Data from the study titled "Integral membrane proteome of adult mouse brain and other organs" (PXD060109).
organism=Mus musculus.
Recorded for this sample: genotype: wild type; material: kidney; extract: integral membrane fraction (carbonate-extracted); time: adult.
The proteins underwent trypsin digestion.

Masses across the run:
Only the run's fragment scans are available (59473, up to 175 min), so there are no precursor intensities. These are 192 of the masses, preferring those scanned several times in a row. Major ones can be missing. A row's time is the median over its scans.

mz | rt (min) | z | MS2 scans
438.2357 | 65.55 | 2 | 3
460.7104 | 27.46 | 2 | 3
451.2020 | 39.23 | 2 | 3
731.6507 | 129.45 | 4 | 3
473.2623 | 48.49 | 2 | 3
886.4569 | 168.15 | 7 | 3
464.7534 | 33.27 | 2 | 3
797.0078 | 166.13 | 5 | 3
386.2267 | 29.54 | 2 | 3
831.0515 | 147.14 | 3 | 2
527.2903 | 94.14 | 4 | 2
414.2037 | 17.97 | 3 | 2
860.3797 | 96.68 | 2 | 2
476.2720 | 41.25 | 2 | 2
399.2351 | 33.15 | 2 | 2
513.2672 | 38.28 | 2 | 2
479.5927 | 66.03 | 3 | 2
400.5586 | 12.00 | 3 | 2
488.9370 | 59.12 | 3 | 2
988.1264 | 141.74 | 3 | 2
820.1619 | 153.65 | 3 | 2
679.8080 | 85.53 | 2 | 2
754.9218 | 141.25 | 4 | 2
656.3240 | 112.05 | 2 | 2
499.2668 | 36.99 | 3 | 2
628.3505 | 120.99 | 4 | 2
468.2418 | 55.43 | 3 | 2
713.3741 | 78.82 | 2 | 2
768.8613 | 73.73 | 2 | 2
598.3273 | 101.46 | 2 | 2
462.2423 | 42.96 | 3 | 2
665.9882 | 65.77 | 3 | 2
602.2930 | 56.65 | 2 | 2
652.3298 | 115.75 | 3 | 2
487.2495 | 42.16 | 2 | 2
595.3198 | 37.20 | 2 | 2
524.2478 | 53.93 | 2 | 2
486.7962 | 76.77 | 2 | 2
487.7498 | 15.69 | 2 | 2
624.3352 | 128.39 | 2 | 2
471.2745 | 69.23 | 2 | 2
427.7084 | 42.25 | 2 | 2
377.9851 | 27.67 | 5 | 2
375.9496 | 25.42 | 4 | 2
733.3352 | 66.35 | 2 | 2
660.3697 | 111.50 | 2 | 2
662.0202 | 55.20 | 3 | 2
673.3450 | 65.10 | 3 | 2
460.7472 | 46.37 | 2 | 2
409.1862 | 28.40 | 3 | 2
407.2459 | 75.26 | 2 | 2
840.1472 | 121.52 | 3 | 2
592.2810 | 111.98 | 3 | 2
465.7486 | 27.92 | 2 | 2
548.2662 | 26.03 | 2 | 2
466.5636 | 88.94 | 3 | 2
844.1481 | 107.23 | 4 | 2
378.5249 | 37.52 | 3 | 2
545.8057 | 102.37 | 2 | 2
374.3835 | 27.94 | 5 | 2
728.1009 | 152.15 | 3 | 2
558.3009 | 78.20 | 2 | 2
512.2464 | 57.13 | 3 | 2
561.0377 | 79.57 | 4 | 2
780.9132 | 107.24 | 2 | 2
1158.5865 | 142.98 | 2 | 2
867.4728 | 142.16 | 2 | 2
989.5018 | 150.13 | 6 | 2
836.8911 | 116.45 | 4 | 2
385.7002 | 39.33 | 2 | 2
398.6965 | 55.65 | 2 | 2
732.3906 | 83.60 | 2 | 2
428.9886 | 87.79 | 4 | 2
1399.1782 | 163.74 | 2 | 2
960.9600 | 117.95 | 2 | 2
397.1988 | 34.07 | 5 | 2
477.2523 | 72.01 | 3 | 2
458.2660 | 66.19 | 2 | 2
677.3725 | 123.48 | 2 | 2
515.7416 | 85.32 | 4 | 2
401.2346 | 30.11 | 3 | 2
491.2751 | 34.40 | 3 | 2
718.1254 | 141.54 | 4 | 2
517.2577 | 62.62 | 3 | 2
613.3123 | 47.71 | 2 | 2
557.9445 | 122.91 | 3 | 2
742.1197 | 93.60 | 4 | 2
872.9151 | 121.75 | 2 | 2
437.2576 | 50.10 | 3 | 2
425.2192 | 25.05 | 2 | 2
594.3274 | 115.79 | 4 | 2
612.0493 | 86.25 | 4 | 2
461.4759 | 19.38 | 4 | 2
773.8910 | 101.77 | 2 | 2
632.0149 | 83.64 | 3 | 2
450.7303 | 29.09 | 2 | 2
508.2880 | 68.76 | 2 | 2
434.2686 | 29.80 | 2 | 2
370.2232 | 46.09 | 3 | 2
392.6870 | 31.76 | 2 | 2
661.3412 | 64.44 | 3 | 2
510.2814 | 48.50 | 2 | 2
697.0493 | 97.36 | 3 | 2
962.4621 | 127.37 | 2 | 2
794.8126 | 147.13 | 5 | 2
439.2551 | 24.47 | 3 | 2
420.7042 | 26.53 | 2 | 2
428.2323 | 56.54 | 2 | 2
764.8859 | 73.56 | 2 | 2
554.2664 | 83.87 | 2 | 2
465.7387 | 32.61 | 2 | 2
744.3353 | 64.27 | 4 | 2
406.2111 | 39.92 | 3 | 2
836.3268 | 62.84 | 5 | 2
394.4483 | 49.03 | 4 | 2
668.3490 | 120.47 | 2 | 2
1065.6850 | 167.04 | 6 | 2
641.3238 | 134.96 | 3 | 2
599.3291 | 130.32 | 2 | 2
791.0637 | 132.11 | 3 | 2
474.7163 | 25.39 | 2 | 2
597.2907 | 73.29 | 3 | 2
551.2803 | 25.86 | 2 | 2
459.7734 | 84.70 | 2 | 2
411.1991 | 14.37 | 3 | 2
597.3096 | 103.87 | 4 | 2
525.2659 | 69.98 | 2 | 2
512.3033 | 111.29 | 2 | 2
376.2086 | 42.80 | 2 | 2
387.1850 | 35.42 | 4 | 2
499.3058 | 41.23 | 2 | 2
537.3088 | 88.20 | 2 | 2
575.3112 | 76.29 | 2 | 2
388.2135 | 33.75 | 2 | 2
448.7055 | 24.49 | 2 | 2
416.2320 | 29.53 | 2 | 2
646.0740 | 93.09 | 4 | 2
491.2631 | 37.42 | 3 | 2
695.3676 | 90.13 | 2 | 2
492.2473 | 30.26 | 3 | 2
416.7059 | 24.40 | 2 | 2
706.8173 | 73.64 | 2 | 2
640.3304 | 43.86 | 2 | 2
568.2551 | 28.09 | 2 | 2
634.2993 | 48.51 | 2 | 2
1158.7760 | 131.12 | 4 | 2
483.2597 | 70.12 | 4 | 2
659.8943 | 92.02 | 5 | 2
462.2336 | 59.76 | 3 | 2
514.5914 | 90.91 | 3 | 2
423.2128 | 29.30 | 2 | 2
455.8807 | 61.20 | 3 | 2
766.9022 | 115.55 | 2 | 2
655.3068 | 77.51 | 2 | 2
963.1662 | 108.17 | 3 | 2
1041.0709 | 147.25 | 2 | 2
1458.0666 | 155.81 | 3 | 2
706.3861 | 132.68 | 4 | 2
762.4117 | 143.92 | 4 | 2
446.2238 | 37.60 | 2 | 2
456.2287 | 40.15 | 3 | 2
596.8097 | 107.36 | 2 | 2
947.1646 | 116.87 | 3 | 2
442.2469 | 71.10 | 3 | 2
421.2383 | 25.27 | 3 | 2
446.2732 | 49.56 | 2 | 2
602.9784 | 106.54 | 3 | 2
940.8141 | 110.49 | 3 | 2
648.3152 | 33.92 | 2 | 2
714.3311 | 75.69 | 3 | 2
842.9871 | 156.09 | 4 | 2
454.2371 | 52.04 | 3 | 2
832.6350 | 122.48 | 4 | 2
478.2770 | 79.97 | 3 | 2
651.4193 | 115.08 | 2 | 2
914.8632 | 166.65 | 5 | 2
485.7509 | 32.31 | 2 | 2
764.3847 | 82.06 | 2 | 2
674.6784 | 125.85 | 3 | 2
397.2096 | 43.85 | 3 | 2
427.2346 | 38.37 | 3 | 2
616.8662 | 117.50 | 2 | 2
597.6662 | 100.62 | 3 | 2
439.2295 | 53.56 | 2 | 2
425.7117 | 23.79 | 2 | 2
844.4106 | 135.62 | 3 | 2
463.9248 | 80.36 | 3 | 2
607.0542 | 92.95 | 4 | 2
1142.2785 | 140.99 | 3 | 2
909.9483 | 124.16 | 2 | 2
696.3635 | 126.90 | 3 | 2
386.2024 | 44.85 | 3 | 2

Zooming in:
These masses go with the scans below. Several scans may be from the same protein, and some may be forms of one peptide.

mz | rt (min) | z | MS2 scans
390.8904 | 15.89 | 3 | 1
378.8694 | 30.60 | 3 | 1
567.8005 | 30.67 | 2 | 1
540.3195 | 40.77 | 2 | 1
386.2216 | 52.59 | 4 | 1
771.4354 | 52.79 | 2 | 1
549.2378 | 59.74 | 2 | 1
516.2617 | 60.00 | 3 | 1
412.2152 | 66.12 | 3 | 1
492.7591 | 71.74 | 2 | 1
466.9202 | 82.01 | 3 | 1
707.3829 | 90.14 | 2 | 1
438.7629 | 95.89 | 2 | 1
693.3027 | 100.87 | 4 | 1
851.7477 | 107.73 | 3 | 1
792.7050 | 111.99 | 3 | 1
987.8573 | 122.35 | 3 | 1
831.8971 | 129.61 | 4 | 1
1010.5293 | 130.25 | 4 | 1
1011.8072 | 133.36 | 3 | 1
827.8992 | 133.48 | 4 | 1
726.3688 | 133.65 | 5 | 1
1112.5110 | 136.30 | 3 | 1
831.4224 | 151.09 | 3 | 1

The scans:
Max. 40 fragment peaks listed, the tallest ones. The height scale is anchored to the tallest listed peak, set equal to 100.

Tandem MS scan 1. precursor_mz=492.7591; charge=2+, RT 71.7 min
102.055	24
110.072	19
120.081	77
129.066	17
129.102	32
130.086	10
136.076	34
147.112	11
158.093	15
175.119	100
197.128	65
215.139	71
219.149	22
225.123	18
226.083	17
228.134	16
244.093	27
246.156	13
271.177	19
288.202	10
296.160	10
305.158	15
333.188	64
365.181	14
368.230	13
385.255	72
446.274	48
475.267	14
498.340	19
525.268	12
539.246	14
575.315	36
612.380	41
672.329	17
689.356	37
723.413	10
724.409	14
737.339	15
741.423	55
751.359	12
Fragment assignments: 175.119: y1 +R, 246.156: y2 +A, 333.188: y3 +S, 446.274: y4 +I, 575.315: y5 +E, 689.356: y6 +N, 296.160: b3 +(-17.03)-QAL, 539.246: b5 +NE, 158.093: y1-NH3, 672.329: y6-NH3, 102.055: E immonium
Candidate: (-17.03)-QALNEISAR - secure, 99%

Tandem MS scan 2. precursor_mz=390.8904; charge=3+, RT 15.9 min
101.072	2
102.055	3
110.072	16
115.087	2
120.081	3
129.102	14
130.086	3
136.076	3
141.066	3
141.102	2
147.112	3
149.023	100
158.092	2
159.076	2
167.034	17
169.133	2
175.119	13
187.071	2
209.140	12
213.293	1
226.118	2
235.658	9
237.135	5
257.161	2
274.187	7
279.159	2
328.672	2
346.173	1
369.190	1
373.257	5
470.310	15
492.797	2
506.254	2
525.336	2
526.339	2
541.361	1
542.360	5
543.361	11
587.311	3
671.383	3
Fragment assignments: 175.119: y1 +R, 274.187: y2 +V, 373.257: y3 +V, 470.310: y4 +P, 235.658: y4^2, 671.383: y6 +SN, 492.797: y8^2 +KK(+57.02), 187.071: b2 +AD, 587.311: b5 +KK(+57.02)S, 158.092: y1-NH3, 257.161: y2-NH3, 159.076: a2
Candidate: ADKK(+57.02)SNPVVR - outside chance, 35% or ADK(+57.02)KSNPVVR - outside chance, 35%

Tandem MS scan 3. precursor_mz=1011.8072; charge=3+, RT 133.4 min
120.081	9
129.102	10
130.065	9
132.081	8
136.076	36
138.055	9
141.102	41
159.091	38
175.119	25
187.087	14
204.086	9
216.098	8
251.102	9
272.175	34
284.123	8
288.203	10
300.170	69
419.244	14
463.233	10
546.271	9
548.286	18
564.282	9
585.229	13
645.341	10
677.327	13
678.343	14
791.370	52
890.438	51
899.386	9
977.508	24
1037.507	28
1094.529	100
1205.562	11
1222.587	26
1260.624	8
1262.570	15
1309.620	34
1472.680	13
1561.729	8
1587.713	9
Fragment assignments: 175.119: y1 +R, 288.203: y2 +I, 419.244: y3 +M, 548.286: y4 +E, 677.327: y5 +E, 791.370: y6 +N, 890.438: y7 +V, 1037.507: y8 +F, 1094.529: y9 +G, 1222.587: y10 +Q, 1309.620: y11 +S, 1472.680: y12 +Y, 1587.713: y13 +D, 300.170: b2 +LW, 463.233: b3 +Y, 564.282: b4 +T, 977.508: b8, 1260.624: b11 +PDA, 1561.729: b13 +WD, 1205.562: y10-NH3, 546.271: b4-H2O, 645.341: b5-H2O, 272.175: a2, 216.098: int. SQ, 251.102: int. YS, 284.123: int. APD, 585.229: int. PDAWD, 120.081: F immonium, 136.076: Y immonium, 159.091: W immonium
Candidate: LWYTVDKAPDAWDYSQGFVNEEMIR - secure, 99%

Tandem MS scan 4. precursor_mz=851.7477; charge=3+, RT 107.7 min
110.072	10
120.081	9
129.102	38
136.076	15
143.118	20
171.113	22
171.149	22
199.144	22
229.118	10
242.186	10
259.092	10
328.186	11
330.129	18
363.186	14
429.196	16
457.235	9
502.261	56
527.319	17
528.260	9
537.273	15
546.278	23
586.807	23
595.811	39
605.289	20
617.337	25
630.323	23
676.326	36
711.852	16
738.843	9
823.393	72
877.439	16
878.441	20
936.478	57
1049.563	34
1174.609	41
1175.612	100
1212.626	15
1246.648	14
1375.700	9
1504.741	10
Fragment assignments: 363.186: y3 +SEK, 605.289: y5 +NQ, 676.326: y6 +A, 823.393: y7 +F, 936.478: y8 +L, 1049.563: y9 +L, 1212.626: y10 +Y, 171.113: b2 +AV, 527.319: b5 +LKD, 546.278: b10^2, 595.811: b11^2 +V, 129.102: y1-H2O, 537.273: b10-H2O^2, 586.807: b11-H2O^2, 143.118: a2, 242.186: int. LK, 110.072: H immonium, 120.081: F immonium, 136.076: Y immonium
Candidate: AVLKDPNDHTVC(+47.98)YLLFANQSEK - probable, 90%

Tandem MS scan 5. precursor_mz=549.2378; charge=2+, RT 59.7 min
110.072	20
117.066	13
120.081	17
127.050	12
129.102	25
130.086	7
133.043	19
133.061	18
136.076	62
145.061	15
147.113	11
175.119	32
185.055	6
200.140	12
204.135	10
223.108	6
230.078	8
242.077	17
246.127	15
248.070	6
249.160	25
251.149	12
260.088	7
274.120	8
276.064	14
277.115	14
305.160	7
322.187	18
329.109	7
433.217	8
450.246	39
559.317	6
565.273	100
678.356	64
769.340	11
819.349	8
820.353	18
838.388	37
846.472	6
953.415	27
Fragment assignments: 175.119: y1 +R, 322.187: y2 +F, 450.246: y3 +Q, 565.273: y4 +D, 678.356: y5 +I, 838.388: y6 +C(+57.02), 953.415: y7 +D, 145.061: b2 +GS, 260.088: b3 +D, 305.160: y2-NH3, 433.217: y3-NH3, 127.050: b2-H2O, 242.077: b3-H2O, 117.066: a2, 246.127: int. C(+57.02)I-CO, 248.070: int. DC(+57.02)-CO, 274.120: int. C(+57.02)I, 276.064: int. DC(+57.02), 120.081: F immonium, 133.043: C(cam) immonium
Candidate: GSDC(+57.02)IDQFR - secure, 99%

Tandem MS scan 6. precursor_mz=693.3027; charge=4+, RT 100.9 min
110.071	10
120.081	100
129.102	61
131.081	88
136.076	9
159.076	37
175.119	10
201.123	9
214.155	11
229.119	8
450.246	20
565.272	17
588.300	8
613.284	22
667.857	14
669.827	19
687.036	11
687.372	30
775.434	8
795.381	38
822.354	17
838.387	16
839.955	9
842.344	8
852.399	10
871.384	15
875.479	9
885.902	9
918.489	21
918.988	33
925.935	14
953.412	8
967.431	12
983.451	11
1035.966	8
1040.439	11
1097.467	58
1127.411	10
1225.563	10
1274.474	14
Compared with scan 5, the neutral mass is about 1672.72 Da heavier. Shared peaks include scan 5's y1, y3, y4, y6 and y7.
Fragment assignments: 175.119: y1 +R, 450.246: y3 +QF, 565.272: y4 +D, 838.387: y6 +C(+57.02)I, 953.412: y7 +D, 1040.439: y8 +S, 1097.467: y9 +G, 1225.563: y10 +K, 613.284: y10^2, 669.827: y11^2 +I, 885.902: y15^2, 967.431: y16^2 +Y, 1035.966: y17^2 +H, 822.354: y20^3 +SC(+57.02)F, 871.384: y21^3 +F, 159.076: b2 +SA, 131.081: a2, 201.123: int. DI-CO, 229.119: int. DI, 110.071: H immonium, 120.081: F immonium, 136.076: Y immonium
Candidate: SAFSC(+57.02)FHYSTEDIKGSDC(+57.02)IDQFR - secure, 99%

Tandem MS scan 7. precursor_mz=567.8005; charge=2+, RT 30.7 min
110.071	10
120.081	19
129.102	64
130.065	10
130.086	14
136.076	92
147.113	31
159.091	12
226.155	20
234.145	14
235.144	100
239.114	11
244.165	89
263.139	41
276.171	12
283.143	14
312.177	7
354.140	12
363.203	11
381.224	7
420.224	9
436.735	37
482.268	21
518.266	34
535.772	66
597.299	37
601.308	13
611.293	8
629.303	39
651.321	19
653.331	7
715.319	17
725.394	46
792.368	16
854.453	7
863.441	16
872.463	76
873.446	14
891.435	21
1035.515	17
Fragment assignments: 147.113: y1 +K, 244.165: y2 +P, 381.224: y3 +H, 482.268: y4 +T, 597.299: y5 +D, 725.394: y6 +K, 363.203: y6^2, 872.463: y7 +F, 436.735: y7^2, 518.266: y8^2 +Y, 263.139: b2 +VY, 653.331: b5 +FKD, 891.435: b7 +TH, 129.102: y1-H2O, 130.086: y1-NH3, 226.155: y2-H2O, 854.453: y7-H2O, 235.144: a2, 863.441: a7, 239.114: int. TH, 276.171: int. FK, 354.140: int. DTH, 110.071: H immonium, 120.081: F immonium, 136.076: Y immonium
Candidate: VYFKDTHPK - secure, 99%

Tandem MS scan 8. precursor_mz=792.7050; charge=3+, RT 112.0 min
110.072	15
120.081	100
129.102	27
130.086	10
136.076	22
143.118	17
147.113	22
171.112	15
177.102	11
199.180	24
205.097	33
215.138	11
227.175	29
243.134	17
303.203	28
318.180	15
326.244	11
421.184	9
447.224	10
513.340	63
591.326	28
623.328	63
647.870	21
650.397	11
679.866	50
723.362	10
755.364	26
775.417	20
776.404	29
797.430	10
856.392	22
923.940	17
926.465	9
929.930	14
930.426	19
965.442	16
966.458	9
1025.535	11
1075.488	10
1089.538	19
Fragment assignments: 147.113: y1 +K, 303.203: y3 +GV, 513.340: y5 +PL, 650.397: y6 +H, 797.430: y7 +M(+15.99), 926.465: y8 +E, 1089.538: y9 +Y, 623.328: y10^2 +R, 679.866: y11^2 +L, 755.364: y12^2 +C(+47.98), 856.392: y14^2 +SD, 929.930: y15^2 +F, 965.442: y16^2 +A, 205.097: b2 +FG, 318.180: b3 +I, 447.224: b4 +E, 129.102: y1-H2O, 130.086: y1-NH3, 1025.535: y9-CH4SO, 591.326: y10-CH4SO^2, 647.870: y11-CH4SO^2, 723.362: y12-CH4SO^2, 177.102: a2, 143.118: int. GI-CO, 171.112: int. GI, 215.138: int. IE-CO, 243.134: int. IE, 421.184: int. C(+47.98)LR, 110.072: H immonium, 120.081: F immonium, 136.076: Y immonium, 930.426: y15^2 isotope
Candidate: FGIEAFSDC(+47.98)LRYEM(+15.99)HPLGVK - probable, 85%

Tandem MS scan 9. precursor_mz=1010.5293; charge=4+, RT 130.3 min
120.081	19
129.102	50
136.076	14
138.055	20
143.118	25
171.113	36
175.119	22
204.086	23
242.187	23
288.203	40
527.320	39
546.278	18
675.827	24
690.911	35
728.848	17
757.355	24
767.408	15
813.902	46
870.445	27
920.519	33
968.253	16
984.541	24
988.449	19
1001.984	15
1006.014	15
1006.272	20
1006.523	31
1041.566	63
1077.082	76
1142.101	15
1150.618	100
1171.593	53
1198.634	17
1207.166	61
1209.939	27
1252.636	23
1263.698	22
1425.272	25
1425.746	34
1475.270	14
Fragment assignments: 175.119: y1 +R, 288.203: y2 +L, 546.278: y4 +EE, 1041.566: y8, 690.911: y11^2 +ILL, 920.519: y15^2, 984.541: y16^2 +Q, 1077.082: y18^2 +AN, 1150.618: y19^2 +F, 767.408: y19^3, 1207.166: y20^2 +L, 1263.698: y21^2 +L, 1171.593: y29^3, 1209.939: y30^3 +D, 1252.636: y31^3 +K, 171.113: b2 +AV, 527.320: b5 +LKD, 675.827: b12^2, 757.355: b13^2 +Y, 813.902: b14^2 +L, 870.445: b15^2 +L, 1142.101: y19-NH3^2, 1198.634: y20-NH3^2, 143.118: a2, 1006.014: parent-H2O^4, 1006.272: parent-NH3^4, 242.187: int. LK, 120.081: F immonium, 136.076: Y immonium, 1006.523: parent-NH3^4 isotope
Candidate: AVLKDPNDHTVC(+57.02)YLLFANQSEKDILLRPELEELR - secure, 99%

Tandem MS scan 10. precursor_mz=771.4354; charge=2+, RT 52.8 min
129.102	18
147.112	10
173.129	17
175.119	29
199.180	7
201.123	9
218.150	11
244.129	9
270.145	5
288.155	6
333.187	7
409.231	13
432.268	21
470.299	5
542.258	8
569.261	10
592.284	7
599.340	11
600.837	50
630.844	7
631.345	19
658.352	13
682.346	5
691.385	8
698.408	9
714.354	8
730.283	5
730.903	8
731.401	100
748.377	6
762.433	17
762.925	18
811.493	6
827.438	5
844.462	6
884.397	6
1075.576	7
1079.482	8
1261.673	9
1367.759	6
Fragment assignments: 175.119: y1 +R, 432.268: y3 +TR, 844.462: y7, 600.837: y10^2 +KEV, 658.352: y11^2 +D, 470.299: b4, 599.340: b5 +E, 698.408: b6 +V, 811.493: b7 +I, 1367.759: b12, 714.354: y6-NH3, 827.438: y7-NH3, 199.180: a2, 762.433: parent-H2O^2, 762.925: parent-NH3^2
Candidate: LIDKEVISPDTRR - secure, 99%

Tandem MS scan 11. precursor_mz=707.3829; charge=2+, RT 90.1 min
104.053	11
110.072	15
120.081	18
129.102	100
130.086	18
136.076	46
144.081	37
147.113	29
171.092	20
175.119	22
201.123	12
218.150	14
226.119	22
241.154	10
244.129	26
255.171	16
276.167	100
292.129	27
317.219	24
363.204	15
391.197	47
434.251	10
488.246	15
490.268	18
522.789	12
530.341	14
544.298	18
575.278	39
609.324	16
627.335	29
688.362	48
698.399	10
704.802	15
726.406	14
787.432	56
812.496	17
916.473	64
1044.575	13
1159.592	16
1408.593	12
Fragment assignments: 175.119: y1 +R, 276.167: y2 +T, 391.197: y3 +D, 488.246: y4 +P, 575.278: y5 +S, 688.362: y6 +I, 787.432: y7 +V, 916.473: y8 +E, 1044.575: y9 +K, 522.789: y9^2, 1159.592: y10 +D, 255.171: b2 +(+27.99)-LI, 627.335: b5 +DKE, 726.406: b6 +V, 609.324: b5-H2O, 201.123: int. IS, 244.129: int. DK
Candidate: (+27.99)-LIDKEVISPDTR - probable, 85%

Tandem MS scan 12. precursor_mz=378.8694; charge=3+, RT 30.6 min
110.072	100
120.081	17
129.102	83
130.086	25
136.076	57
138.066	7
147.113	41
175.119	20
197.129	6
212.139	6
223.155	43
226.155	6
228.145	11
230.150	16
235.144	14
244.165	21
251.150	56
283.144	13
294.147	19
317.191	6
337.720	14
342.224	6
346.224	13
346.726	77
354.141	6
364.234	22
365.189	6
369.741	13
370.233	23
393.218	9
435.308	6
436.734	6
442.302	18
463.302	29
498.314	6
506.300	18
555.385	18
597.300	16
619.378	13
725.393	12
Same neutral mass as scan 7, in a different charge state and at about the same time. Recurring here: scan 7's y1, y2, y5, y6 and y7^2.
Fragment assignments: 147.113: y1 +K, 244.165: y2 +P, 597.300: y5 +DTH, 725.393: y6 +K, 436.734: y7^2 +F, 129.102: y1-H2O, 130.086: y1-NH3, 226.155: y2-H2O, 235.144: a2, 354.141: int. DTH, 110.072: H immonium, 120.081: F immonium, 136.076: Y immonium
Candidate: VYFKDTHPK - secure, 99%

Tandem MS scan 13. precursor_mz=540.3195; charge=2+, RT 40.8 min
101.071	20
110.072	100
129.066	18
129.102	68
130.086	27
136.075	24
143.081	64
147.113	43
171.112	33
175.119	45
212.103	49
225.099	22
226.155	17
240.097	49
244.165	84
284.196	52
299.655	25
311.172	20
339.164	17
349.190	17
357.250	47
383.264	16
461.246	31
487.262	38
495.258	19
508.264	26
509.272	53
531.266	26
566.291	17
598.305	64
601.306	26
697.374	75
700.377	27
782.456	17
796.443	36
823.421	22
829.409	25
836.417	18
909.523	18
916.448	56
Fragment assignments: 175.119: y1 +R, 461.246: y5, 598.305: y6 +H, 299.655: y6^2, 697.374: y7 +V, 349.190: y7^2, 796.443: y8 +V, 909.523: y9 +L, 171.112: b2 +VA, 284.196: b3 +L, 383.264: b4 +V, 110.072: H immonium
Candidate: VALVVHSGAAR - secure, 99%

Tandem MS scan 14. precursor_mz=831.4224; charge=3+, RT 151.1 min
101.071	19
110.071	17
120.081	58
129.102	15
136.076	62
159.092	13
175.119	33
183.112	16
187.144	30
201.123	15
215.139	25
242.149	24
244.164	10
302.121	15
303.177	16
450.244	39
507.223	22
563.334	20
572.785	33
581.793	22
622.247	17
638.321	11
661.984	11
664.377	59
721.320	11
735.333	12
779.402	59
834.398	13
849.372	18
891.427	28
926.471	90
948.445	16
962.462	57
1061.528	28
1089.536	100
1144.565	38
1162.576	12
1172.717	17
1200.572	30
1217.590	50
Fragment assignments: 175.119: y1 +R, 303.177: y2 +Q, 450.244: y3 +F, 563.334: y4 +L, 664.377: y5 +T, 779.402: y6 +D, 926.471: y7 +F, 1089.536: y8 +Y, 1217.590: y9 +Q, 735.333: b6, 834.398: b7 +V, 891.427: b8 +G, 962.462: b9 +A, 1061.528: b10 +V, 1162.576: b11 +T, 1200.572: y9-NH3, 1144.565: b11-H2O, 183.112: int. VT-H2O, 187.144: int. TL-CO, 201.123: int. VT, 215.139: int. TL, 242.149: int. LQ, 507.223: int. PFFD, 622.247: int. PFFDD, 721.320: int. PFFDDV, 101.071: Q immonium, 120.081: F immonium, 136.076: Y immonium
Candidate: IPFFDDVGAVTLQYFDTLFQR - secure, 99%

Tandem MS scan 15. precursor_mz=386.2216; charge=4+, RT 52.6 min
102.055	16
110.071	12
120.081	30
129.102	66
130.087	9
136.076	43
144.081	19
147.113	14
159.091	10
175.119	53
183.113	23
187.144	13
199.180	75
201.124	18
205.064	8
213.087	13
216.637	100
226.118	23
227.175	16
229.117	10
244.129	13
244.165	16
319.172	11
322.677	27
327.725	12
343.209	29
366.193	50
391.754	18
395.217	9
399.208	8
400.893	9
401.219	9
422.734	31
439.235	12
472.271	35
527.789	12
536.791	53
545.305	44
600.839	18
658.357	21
Same neutral mass as scan 10, at another charge and at about the same time. Shared peaks include scan 10's y1, y10^2 and y11^2.
Fragment assignments: 175.119: y1 +R, 216.637: y3^2 +TR, 322.677: y5^2 +PD, 366.193: y6^2 +S, 422.734: y7^2 +I, 472.271: y8^2 +V, 536.791: y9^2 +E, 600.839: y10^2 +K, 400.893: y10^3, 658.357: y11^2 +D, 439.235: y11^3, 227.175: b2 +LI, 527.789: y9-H2O^2, 199.180: a2, 183.113: int. IS-H2O, 201.124: int. IS, 213.087: int. PD, 229.117: int. ID, 244.129: int. DK, 102.055: E immonium
Candidate: LIDKEVISPDTRR - secure, 99%

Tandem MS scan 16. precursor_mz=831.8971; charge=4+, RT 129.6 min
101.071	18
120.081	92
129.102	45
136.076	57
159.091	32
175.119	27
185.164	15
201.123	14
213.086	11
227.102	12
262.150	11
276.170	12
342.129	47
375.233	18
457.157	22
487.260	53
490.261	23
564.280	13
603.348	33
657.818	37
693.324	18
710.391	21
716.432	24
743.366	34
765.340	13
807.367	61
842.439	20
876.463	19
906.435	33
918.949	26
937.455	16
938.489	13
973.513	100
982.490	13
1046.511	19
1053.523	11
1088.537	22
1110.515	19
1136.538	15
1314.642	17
Fragment assignments: 175.119: y1 +R, 564.280: y4 +EM(+15.99)I, 693.324: y5 +E, 807.367: y6 +N, 906.435: y7 +V, 1110.515: y9 +GF, 276.170: b2 +FK, 918.949: b15^2, 1136.538: b19^2, 743.366: y6-CH4SO, 842.439: y7-CH4SO, 101.071: Q immonium, 120.081: F immonium, 136.076: Y immonium, 159.091: W immonium
Candidate: FKLWYTVDKAPDAWDYSQGFVNEEM(+15.99)IR - probable, 90%

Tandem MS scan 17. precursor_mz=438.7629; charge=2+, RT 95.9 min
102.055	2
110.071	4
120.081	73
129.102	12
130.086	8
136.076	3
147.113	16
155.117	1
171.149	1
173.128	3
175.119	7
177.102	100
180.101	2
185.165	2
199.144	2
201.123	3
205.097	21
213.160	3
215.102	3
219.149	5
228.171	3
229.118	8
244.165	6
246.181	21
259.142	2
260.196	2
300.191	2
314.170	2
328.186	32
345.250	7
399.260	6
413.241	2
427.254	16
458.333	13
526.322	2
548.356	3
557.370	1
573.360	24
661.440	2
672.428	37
Fragment assignments: 147.113: y1 +K, 246.181: y2 +V, 345.250: y3 +V, 458.333: y4 +L, 573.360: y5 +D, 672.428: y6 +V, 205.097: b2 +GF, 129.102: y1-H2O, 130.086: y1-NH3, 228.171: y2-H2O, 177.102: a2, 171.149: int. VV-CO, 185.165: int. LV-CO, 199.144: int. VV, 201.123: int. DL-CO, 213.160: int. LV, 215.102: int. VD, 229.118: int. DL, 328.186: int. VDL, 427.254: int. VDLV, 120.081: F immonium
Candidate: GFVDLVVK - secure, 99%

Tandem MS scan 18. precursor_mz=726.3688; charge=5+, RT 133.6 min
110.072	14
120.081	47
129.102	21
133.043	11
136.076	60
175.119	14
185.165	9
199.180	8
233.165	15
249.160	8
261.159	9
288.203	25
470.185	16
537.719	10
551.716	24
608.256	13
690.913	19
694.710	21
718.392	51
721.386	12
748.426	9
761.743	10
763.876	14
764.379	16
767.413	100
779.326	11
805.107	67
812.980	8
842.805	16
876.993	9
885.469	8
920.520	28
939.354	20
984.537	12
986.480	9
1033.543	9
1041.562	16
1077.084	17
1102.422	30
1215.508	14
Relative to scan 9, the neutral mass is about 411.28 Da lighter. The peaks in common include that scan's y1, y2, y8, y11^2, y15^2, y16^2, y18^2 and y19^3. Moved by the same mass, divided by the ion's charge: that scan's b12^2 to 470.185 (b8^2 here), b13^2 to 551.716 (b9^2 here), b14^2 to 608.256 (b10^2 here).
Fragment assignments: 175.119: y1 +R, 288.203: y2 +L, 885.469: y7, 1041.562: y8 +R, 690.913: y11^2 +ILL, 748.426: y12^2 +D, 876.993: y14^2 +EK, 920.520: y15^2 +S, 984.537: y16^2 +Q, 694.710: y17^3 +N, 1077.084: y18^2 +A, 718.392: y18^3, 767.413: y19^3 +F, 805.107: y20^3 +L, 842.805: y21^3 +L, 779.326: b7, 939.354: b8 +C(+57.02), 470.185: b8^2, 1102.422: b9 +Y, 551.716: b9^2, 1215.508: b10 +L, 608.256: b10^2, 233.165: int. LF-CO, 261.159: int. LF, 110.072: H immonium, 120.081: F immonium, 133.043: C(cam) immonium, 136.076: Y immonium
Candidate: DPNDHTVC(+57.02)YLLFANQSEKDILLRPELEELR - secure, 99%

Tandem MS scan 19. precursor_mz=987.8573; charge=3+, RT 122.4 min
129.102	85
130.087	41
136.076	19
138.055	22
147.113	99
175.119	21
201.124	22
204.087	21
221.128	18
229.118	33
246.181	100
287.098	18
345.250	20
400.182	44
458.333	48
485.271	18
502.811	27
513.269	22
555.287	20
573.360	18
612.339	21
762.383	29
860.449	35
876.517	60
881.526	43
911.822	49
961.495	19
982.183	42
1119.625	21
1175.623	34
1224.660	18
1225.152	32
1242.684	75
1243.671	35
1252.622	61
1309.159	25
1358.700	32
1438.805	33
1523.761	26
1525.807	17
Relative to scan 17, this peptide measures about 2085.04 Da heavier. Shared peaks include that scan's y1, y2, y3, y4 and y5.
Fragment assignments: 147.113: y1 +K, 246.181: y2 +V, 345.250: y3 +V, 458.333: y4 +L, 573.360: y5 +D, 876.517: y8 +GFV, 502.811: y9^2 +K, 1523.761: y14, 762.383: y14^2, 860.449: y16^2 +PV, 1175.623: y21^2, 1225.152: y22^2 +V, 911.822: y25^3 +GNL, 229.118: b2 +ID, 400.182: b4 +GN, 513.269: b5 +L, 612.339: b6 +V, 881.526: b8 +IR, 1242.684: b11 +PYT, 1438.805: b13 +PV, 1252.622: b23^2, 1309.159: b24^2 +L, 1358.700: b25^2 +V, 129.102: y1-H2O, 130.087: y1-NH3, 201.124: a2, 485.271: a5, 982.183: parent-NH3^3, 287.098: int. DGN, 136.076: Y immonium
Candidate: IDGNLVIRPYTPVSSDDDKGFVDLVVK - secure, 99%

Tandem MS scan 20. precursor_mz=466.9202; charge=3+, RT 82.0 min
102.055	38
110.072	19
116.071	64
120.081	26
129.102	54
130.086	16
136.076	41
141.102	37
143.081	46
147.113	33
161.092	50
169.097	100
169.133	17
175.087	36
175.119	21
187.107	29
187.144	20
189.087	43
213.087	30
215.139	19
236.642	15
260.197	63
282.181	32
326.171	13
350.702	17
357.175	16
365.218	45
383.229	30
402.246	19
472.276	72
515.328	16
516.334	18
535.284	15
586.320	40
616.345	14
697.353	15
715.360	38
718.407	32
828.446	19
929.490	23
Fragment assignments: 147.113: y1 +K, 260.197: y2 +I, 472.276: y4 +PD, 236.642: y4^2, 586.320: y5 +N, 715.360: y6 +E, 828.446: y7 +L, 929.490: y8 +T, 189.087: b2 +ST, 357.175: b4 +PA, 129.102: y1-H2O, 130.086: y1-NH3, 697.353: y6-H2O, 161.092: a2, 282.181: int. PAI, 326.171: int. PDI, 383.229: int. TPAI, 102.055: E immonium
Candidate: STPAITLENPDIK - secure, 99%

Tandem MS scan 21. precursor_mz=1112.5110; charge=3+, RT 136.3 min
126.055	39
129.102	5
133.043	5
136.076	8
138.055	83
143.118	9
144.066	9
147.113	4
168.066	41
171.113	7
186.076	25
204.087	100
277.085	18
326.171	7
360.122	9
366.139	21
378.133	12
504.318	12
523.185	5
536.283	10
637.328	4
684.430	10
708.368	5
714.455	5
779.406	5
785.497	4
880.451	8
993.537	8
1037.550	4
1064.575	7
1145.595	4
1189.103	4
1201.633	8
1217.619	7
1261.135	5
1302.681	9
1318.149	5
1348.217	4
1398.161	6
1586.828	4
Fragment assignments: 536.283: y4, 637.328: y5 +T, 708.368: y6 +A, 779.406: y7 +A, 880.451: y8 +T, 993.537: y9 +L, 1064.575: y10 +A, 1201.633: y11 +H, 1302.681: y12 +T, 1586.828: y15 +NAV, 1037.550: y20^2, 1145.595: y22^2 +TD, 1189.103: y23^2 +S, 1217.619: y24^2 +G, 1261.135: y25^2 +S, 1318.149: y26^2 +N, 1398.161: y27^2 +C(+57.02), 277.085: b2 +M(+15.99)E, 378.133: b3 +T, 360.122: b3-H2O, 523.185: b4-H2O, 133.043: C(cam) immonium, 136.076: Y immonium
Candidate: M(+15.99)ETYC(+57.02)NSGSTDTSSVINAVTHALTAATPYTR - secure, 99%

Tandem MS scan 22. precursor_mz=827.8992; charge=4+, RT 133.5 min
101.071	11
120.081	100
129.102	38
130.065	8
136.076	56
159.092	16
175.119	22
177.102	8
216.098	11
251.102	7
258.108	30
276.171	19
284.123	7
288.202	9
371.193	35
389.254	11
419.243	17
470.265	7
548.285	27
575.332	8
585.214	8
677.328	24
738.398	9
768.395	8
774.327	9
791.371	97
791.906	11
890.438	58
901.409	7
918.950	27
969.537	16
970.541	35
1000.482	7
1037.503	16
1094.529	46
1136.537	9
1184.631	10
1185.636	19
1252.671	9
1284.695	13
Compared with scan 16, the neutral mass is about 15.99 Da lighter. Shared peaks include scan 16's b2, b15^2, b19^2 and y1. Shifted by that mass: that scan's y4 to 548.285, y5 to 677.328, y6 to 791.371, y7 to 890.438, y9 to 1094.529.
Fragment assignments: 175.119: y1 +R, 288.202: y2 +I, 419.243: y3 +M, 548.285: y4 +E, 677.328: y5 +E, 791.371: y6 +N, 890.438: y7 +V, 1037.503: y8 +F, 1094.529: y9 +G, 276.171: b2 +FK, 389.254: b3 +L, 575.332: b4 +W, 738.398: b5 +Y, 1252.671: b10, 768.395: b13^2 +PDA, 918.950: b15^2 +WD, 1000.482: b16^2 +Y, 1136.537: b19^2 +SQG, 216.098: int. SQ, 251.102: int. YS, 284.123: int. APD, 101.071: Q immonium, 120.081: F immonium, 136.076: Y immonium, 159.092: W immonium
Candidate: FKLWYTVDKAPDAWDYSQGFVNEEMIR - secure, 99%

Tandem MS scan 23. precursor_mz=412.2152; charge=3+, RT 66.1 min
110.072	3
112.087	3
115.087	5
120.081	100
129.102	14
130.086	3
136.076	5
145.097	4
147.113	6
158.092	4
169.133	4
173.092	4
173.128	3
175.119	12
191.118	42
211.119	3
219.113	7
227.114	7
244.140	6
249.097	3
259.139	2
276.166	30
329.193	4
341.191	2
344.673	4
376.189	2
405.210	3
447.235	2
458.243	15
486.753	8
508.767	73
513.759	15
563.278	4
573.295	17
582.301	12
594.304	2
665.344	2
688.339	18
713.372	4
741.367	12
Fragment assignments: 175.119: y1 +R, 329.193: y3 +GP, 508.767: y9^2, 582.301: y10^2 +F, 219.113: b2 +AF, 158.092: y1-NH3, 573.295: y10-H2O^2, 191.118: a2, 112.087: R-NH3 immonium, 120.081: F immonium, 136.076: Y immonium
Candidate: AFRYPEAAGPR - outside chance, 30%

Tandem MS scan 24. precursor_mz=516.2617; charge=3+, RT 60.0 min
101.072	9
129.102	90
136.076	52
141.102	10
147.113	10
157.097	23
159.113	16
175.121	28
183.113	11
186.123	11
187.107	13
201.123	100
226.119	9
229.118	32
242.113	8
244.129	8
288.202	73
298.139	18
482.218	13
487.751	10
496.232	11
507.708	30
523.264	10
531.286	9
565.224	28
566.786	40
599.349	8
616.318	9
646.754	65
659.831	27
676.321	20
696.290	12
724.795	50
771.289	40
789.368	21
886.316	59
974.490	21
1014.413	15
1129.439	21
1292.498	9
Fragment assignments: 175.121: y1 +R, 288.202: y2 +I, 531.286: y4 +QD, 789.368: y6 +EE, 974.490: y8 +GK, 487.751: y8^2, 523.264: y9^2 +A, 566.786: y10^2 +S, 616.318: y11^2 +V, 659.831: y12^2 +S, 229.118: b2 +DL, 298.139: b3-H2O, 201.123: a2, 101.072: Q immonium
Candidate: DLSVSAGKEEQDIR - secure, 99%

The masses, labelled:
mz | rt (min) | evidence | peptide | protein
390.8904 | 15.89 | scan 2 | ADKK(+57.02)SNPVVR (only a guess) | Cyb5r3, if the peptide is right
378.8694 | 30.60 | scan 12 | VYFKDTHPK | Cyb5r3
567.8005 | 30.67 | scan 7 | VYFKDTHPK | Cyb5r3
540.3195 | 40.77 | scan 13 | VALVVHSGAAR | Stx4
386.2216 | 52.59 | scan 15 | LIDKEVISPDTRR | Cyb5r3
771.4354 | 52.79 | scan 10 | LIDKEVISPDTRR | Cyb5r3
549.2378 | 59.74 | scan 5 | GSDC(+57.02)IDQFR | Chchd4
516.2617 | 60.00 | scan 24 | DLSVSAGKEEQDIR | Adgrf5
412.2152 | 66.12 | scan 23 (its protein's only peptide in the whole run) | AFRYPEAAGPR (only a guess) | Zkscan3, if the peptide is right (rests on one peptide)
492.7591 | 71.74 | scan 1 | (-17.03)-QALNEISAR | Stx4
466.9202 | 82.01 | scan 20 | STPAITLENPDIK | Cyb5r3
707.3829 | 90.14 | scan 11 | (+27.99)-LIDKEVISPDTR | Cyb5r3
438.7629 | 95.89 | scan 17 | GFVDLVVK | Cyb5r3
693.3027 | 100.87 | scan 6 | SAFSC(+57.02)FHYSTEDIKGSDC(+57.02)IDQFR | Chchd4
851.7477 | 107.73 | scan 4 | AVLKDPNDHTVC(+47.98)YLLFANQSEK | Cyb5r3
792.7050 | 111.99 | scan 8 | FGIEAFSDC(+47.98)LRYEM(+15.99)HPLGVK | Bdh1
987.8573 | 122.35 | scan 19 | IDGNLVIRPYTPVSSDDDKGFVDLVVK | Cyb5r3
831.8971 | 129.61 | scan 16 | FKLWYTVDKAPDAWDYSQGFVNEEM(+15.99)IR | Cyb5r3
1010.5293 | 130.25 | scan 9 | AVLKDPNDHTVC(+57.02)YLLFANQSEKDILLRPELEELR | Cyb5r3
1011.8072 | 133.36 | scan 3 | LWYTVDKAPDAWDYSQGFVNEEMIR | Cyb5r3
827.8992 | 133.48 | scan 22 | FKLWYTVDKAPDAWDYSQGFVNEEMIR | Cyb5r3
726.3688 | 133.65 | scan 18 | DPNDHTVC(+57.02)YLLFANQSEKDILLRPELEELR | Cyb5r3
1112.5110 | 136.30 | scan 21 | M(+15.99)ETYC(+57.02)NSGSTDTSSVINAVTHALTAATPYTR | Bdh1
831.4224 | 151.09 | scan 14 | IPFFDDVGAVTLQYFDTLFQR | Scyl2

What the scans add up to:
- Scans 1 and 13: 2 peptides of Syntaxin-4 (Stx4, P70452). These scans cover residues 23-33 and 198-206 of its 298 residues.
- Scans 3, 4, 7, 9, 10, 11, 12, 15, 16, 17, 18, 19, 20 and 22: 11 peptides of NADH-cytochrome b5 reductase 3 (Cyb5r3, Q9DCN2). These scans cover residues 30-42, 47-59, 85-120, 193-226 and 233-259 of its 301 residues. Scan 2 may belong here too.
- Scans 5 and 6: 2 peptides of Mitochondrial intermembrane space import and assembly protein 40 (Chchd4, Q8VEA4). These scans cover residues 70-92 of its 139 residues.
- Scans 8 and 21: 2 peptides of D-beta-hydroxybutyrate dehydrogenase, mitochondrial (Bdh1, Q80XN0). These scans cover residues 213-232 and 284-314 of its 343 residues.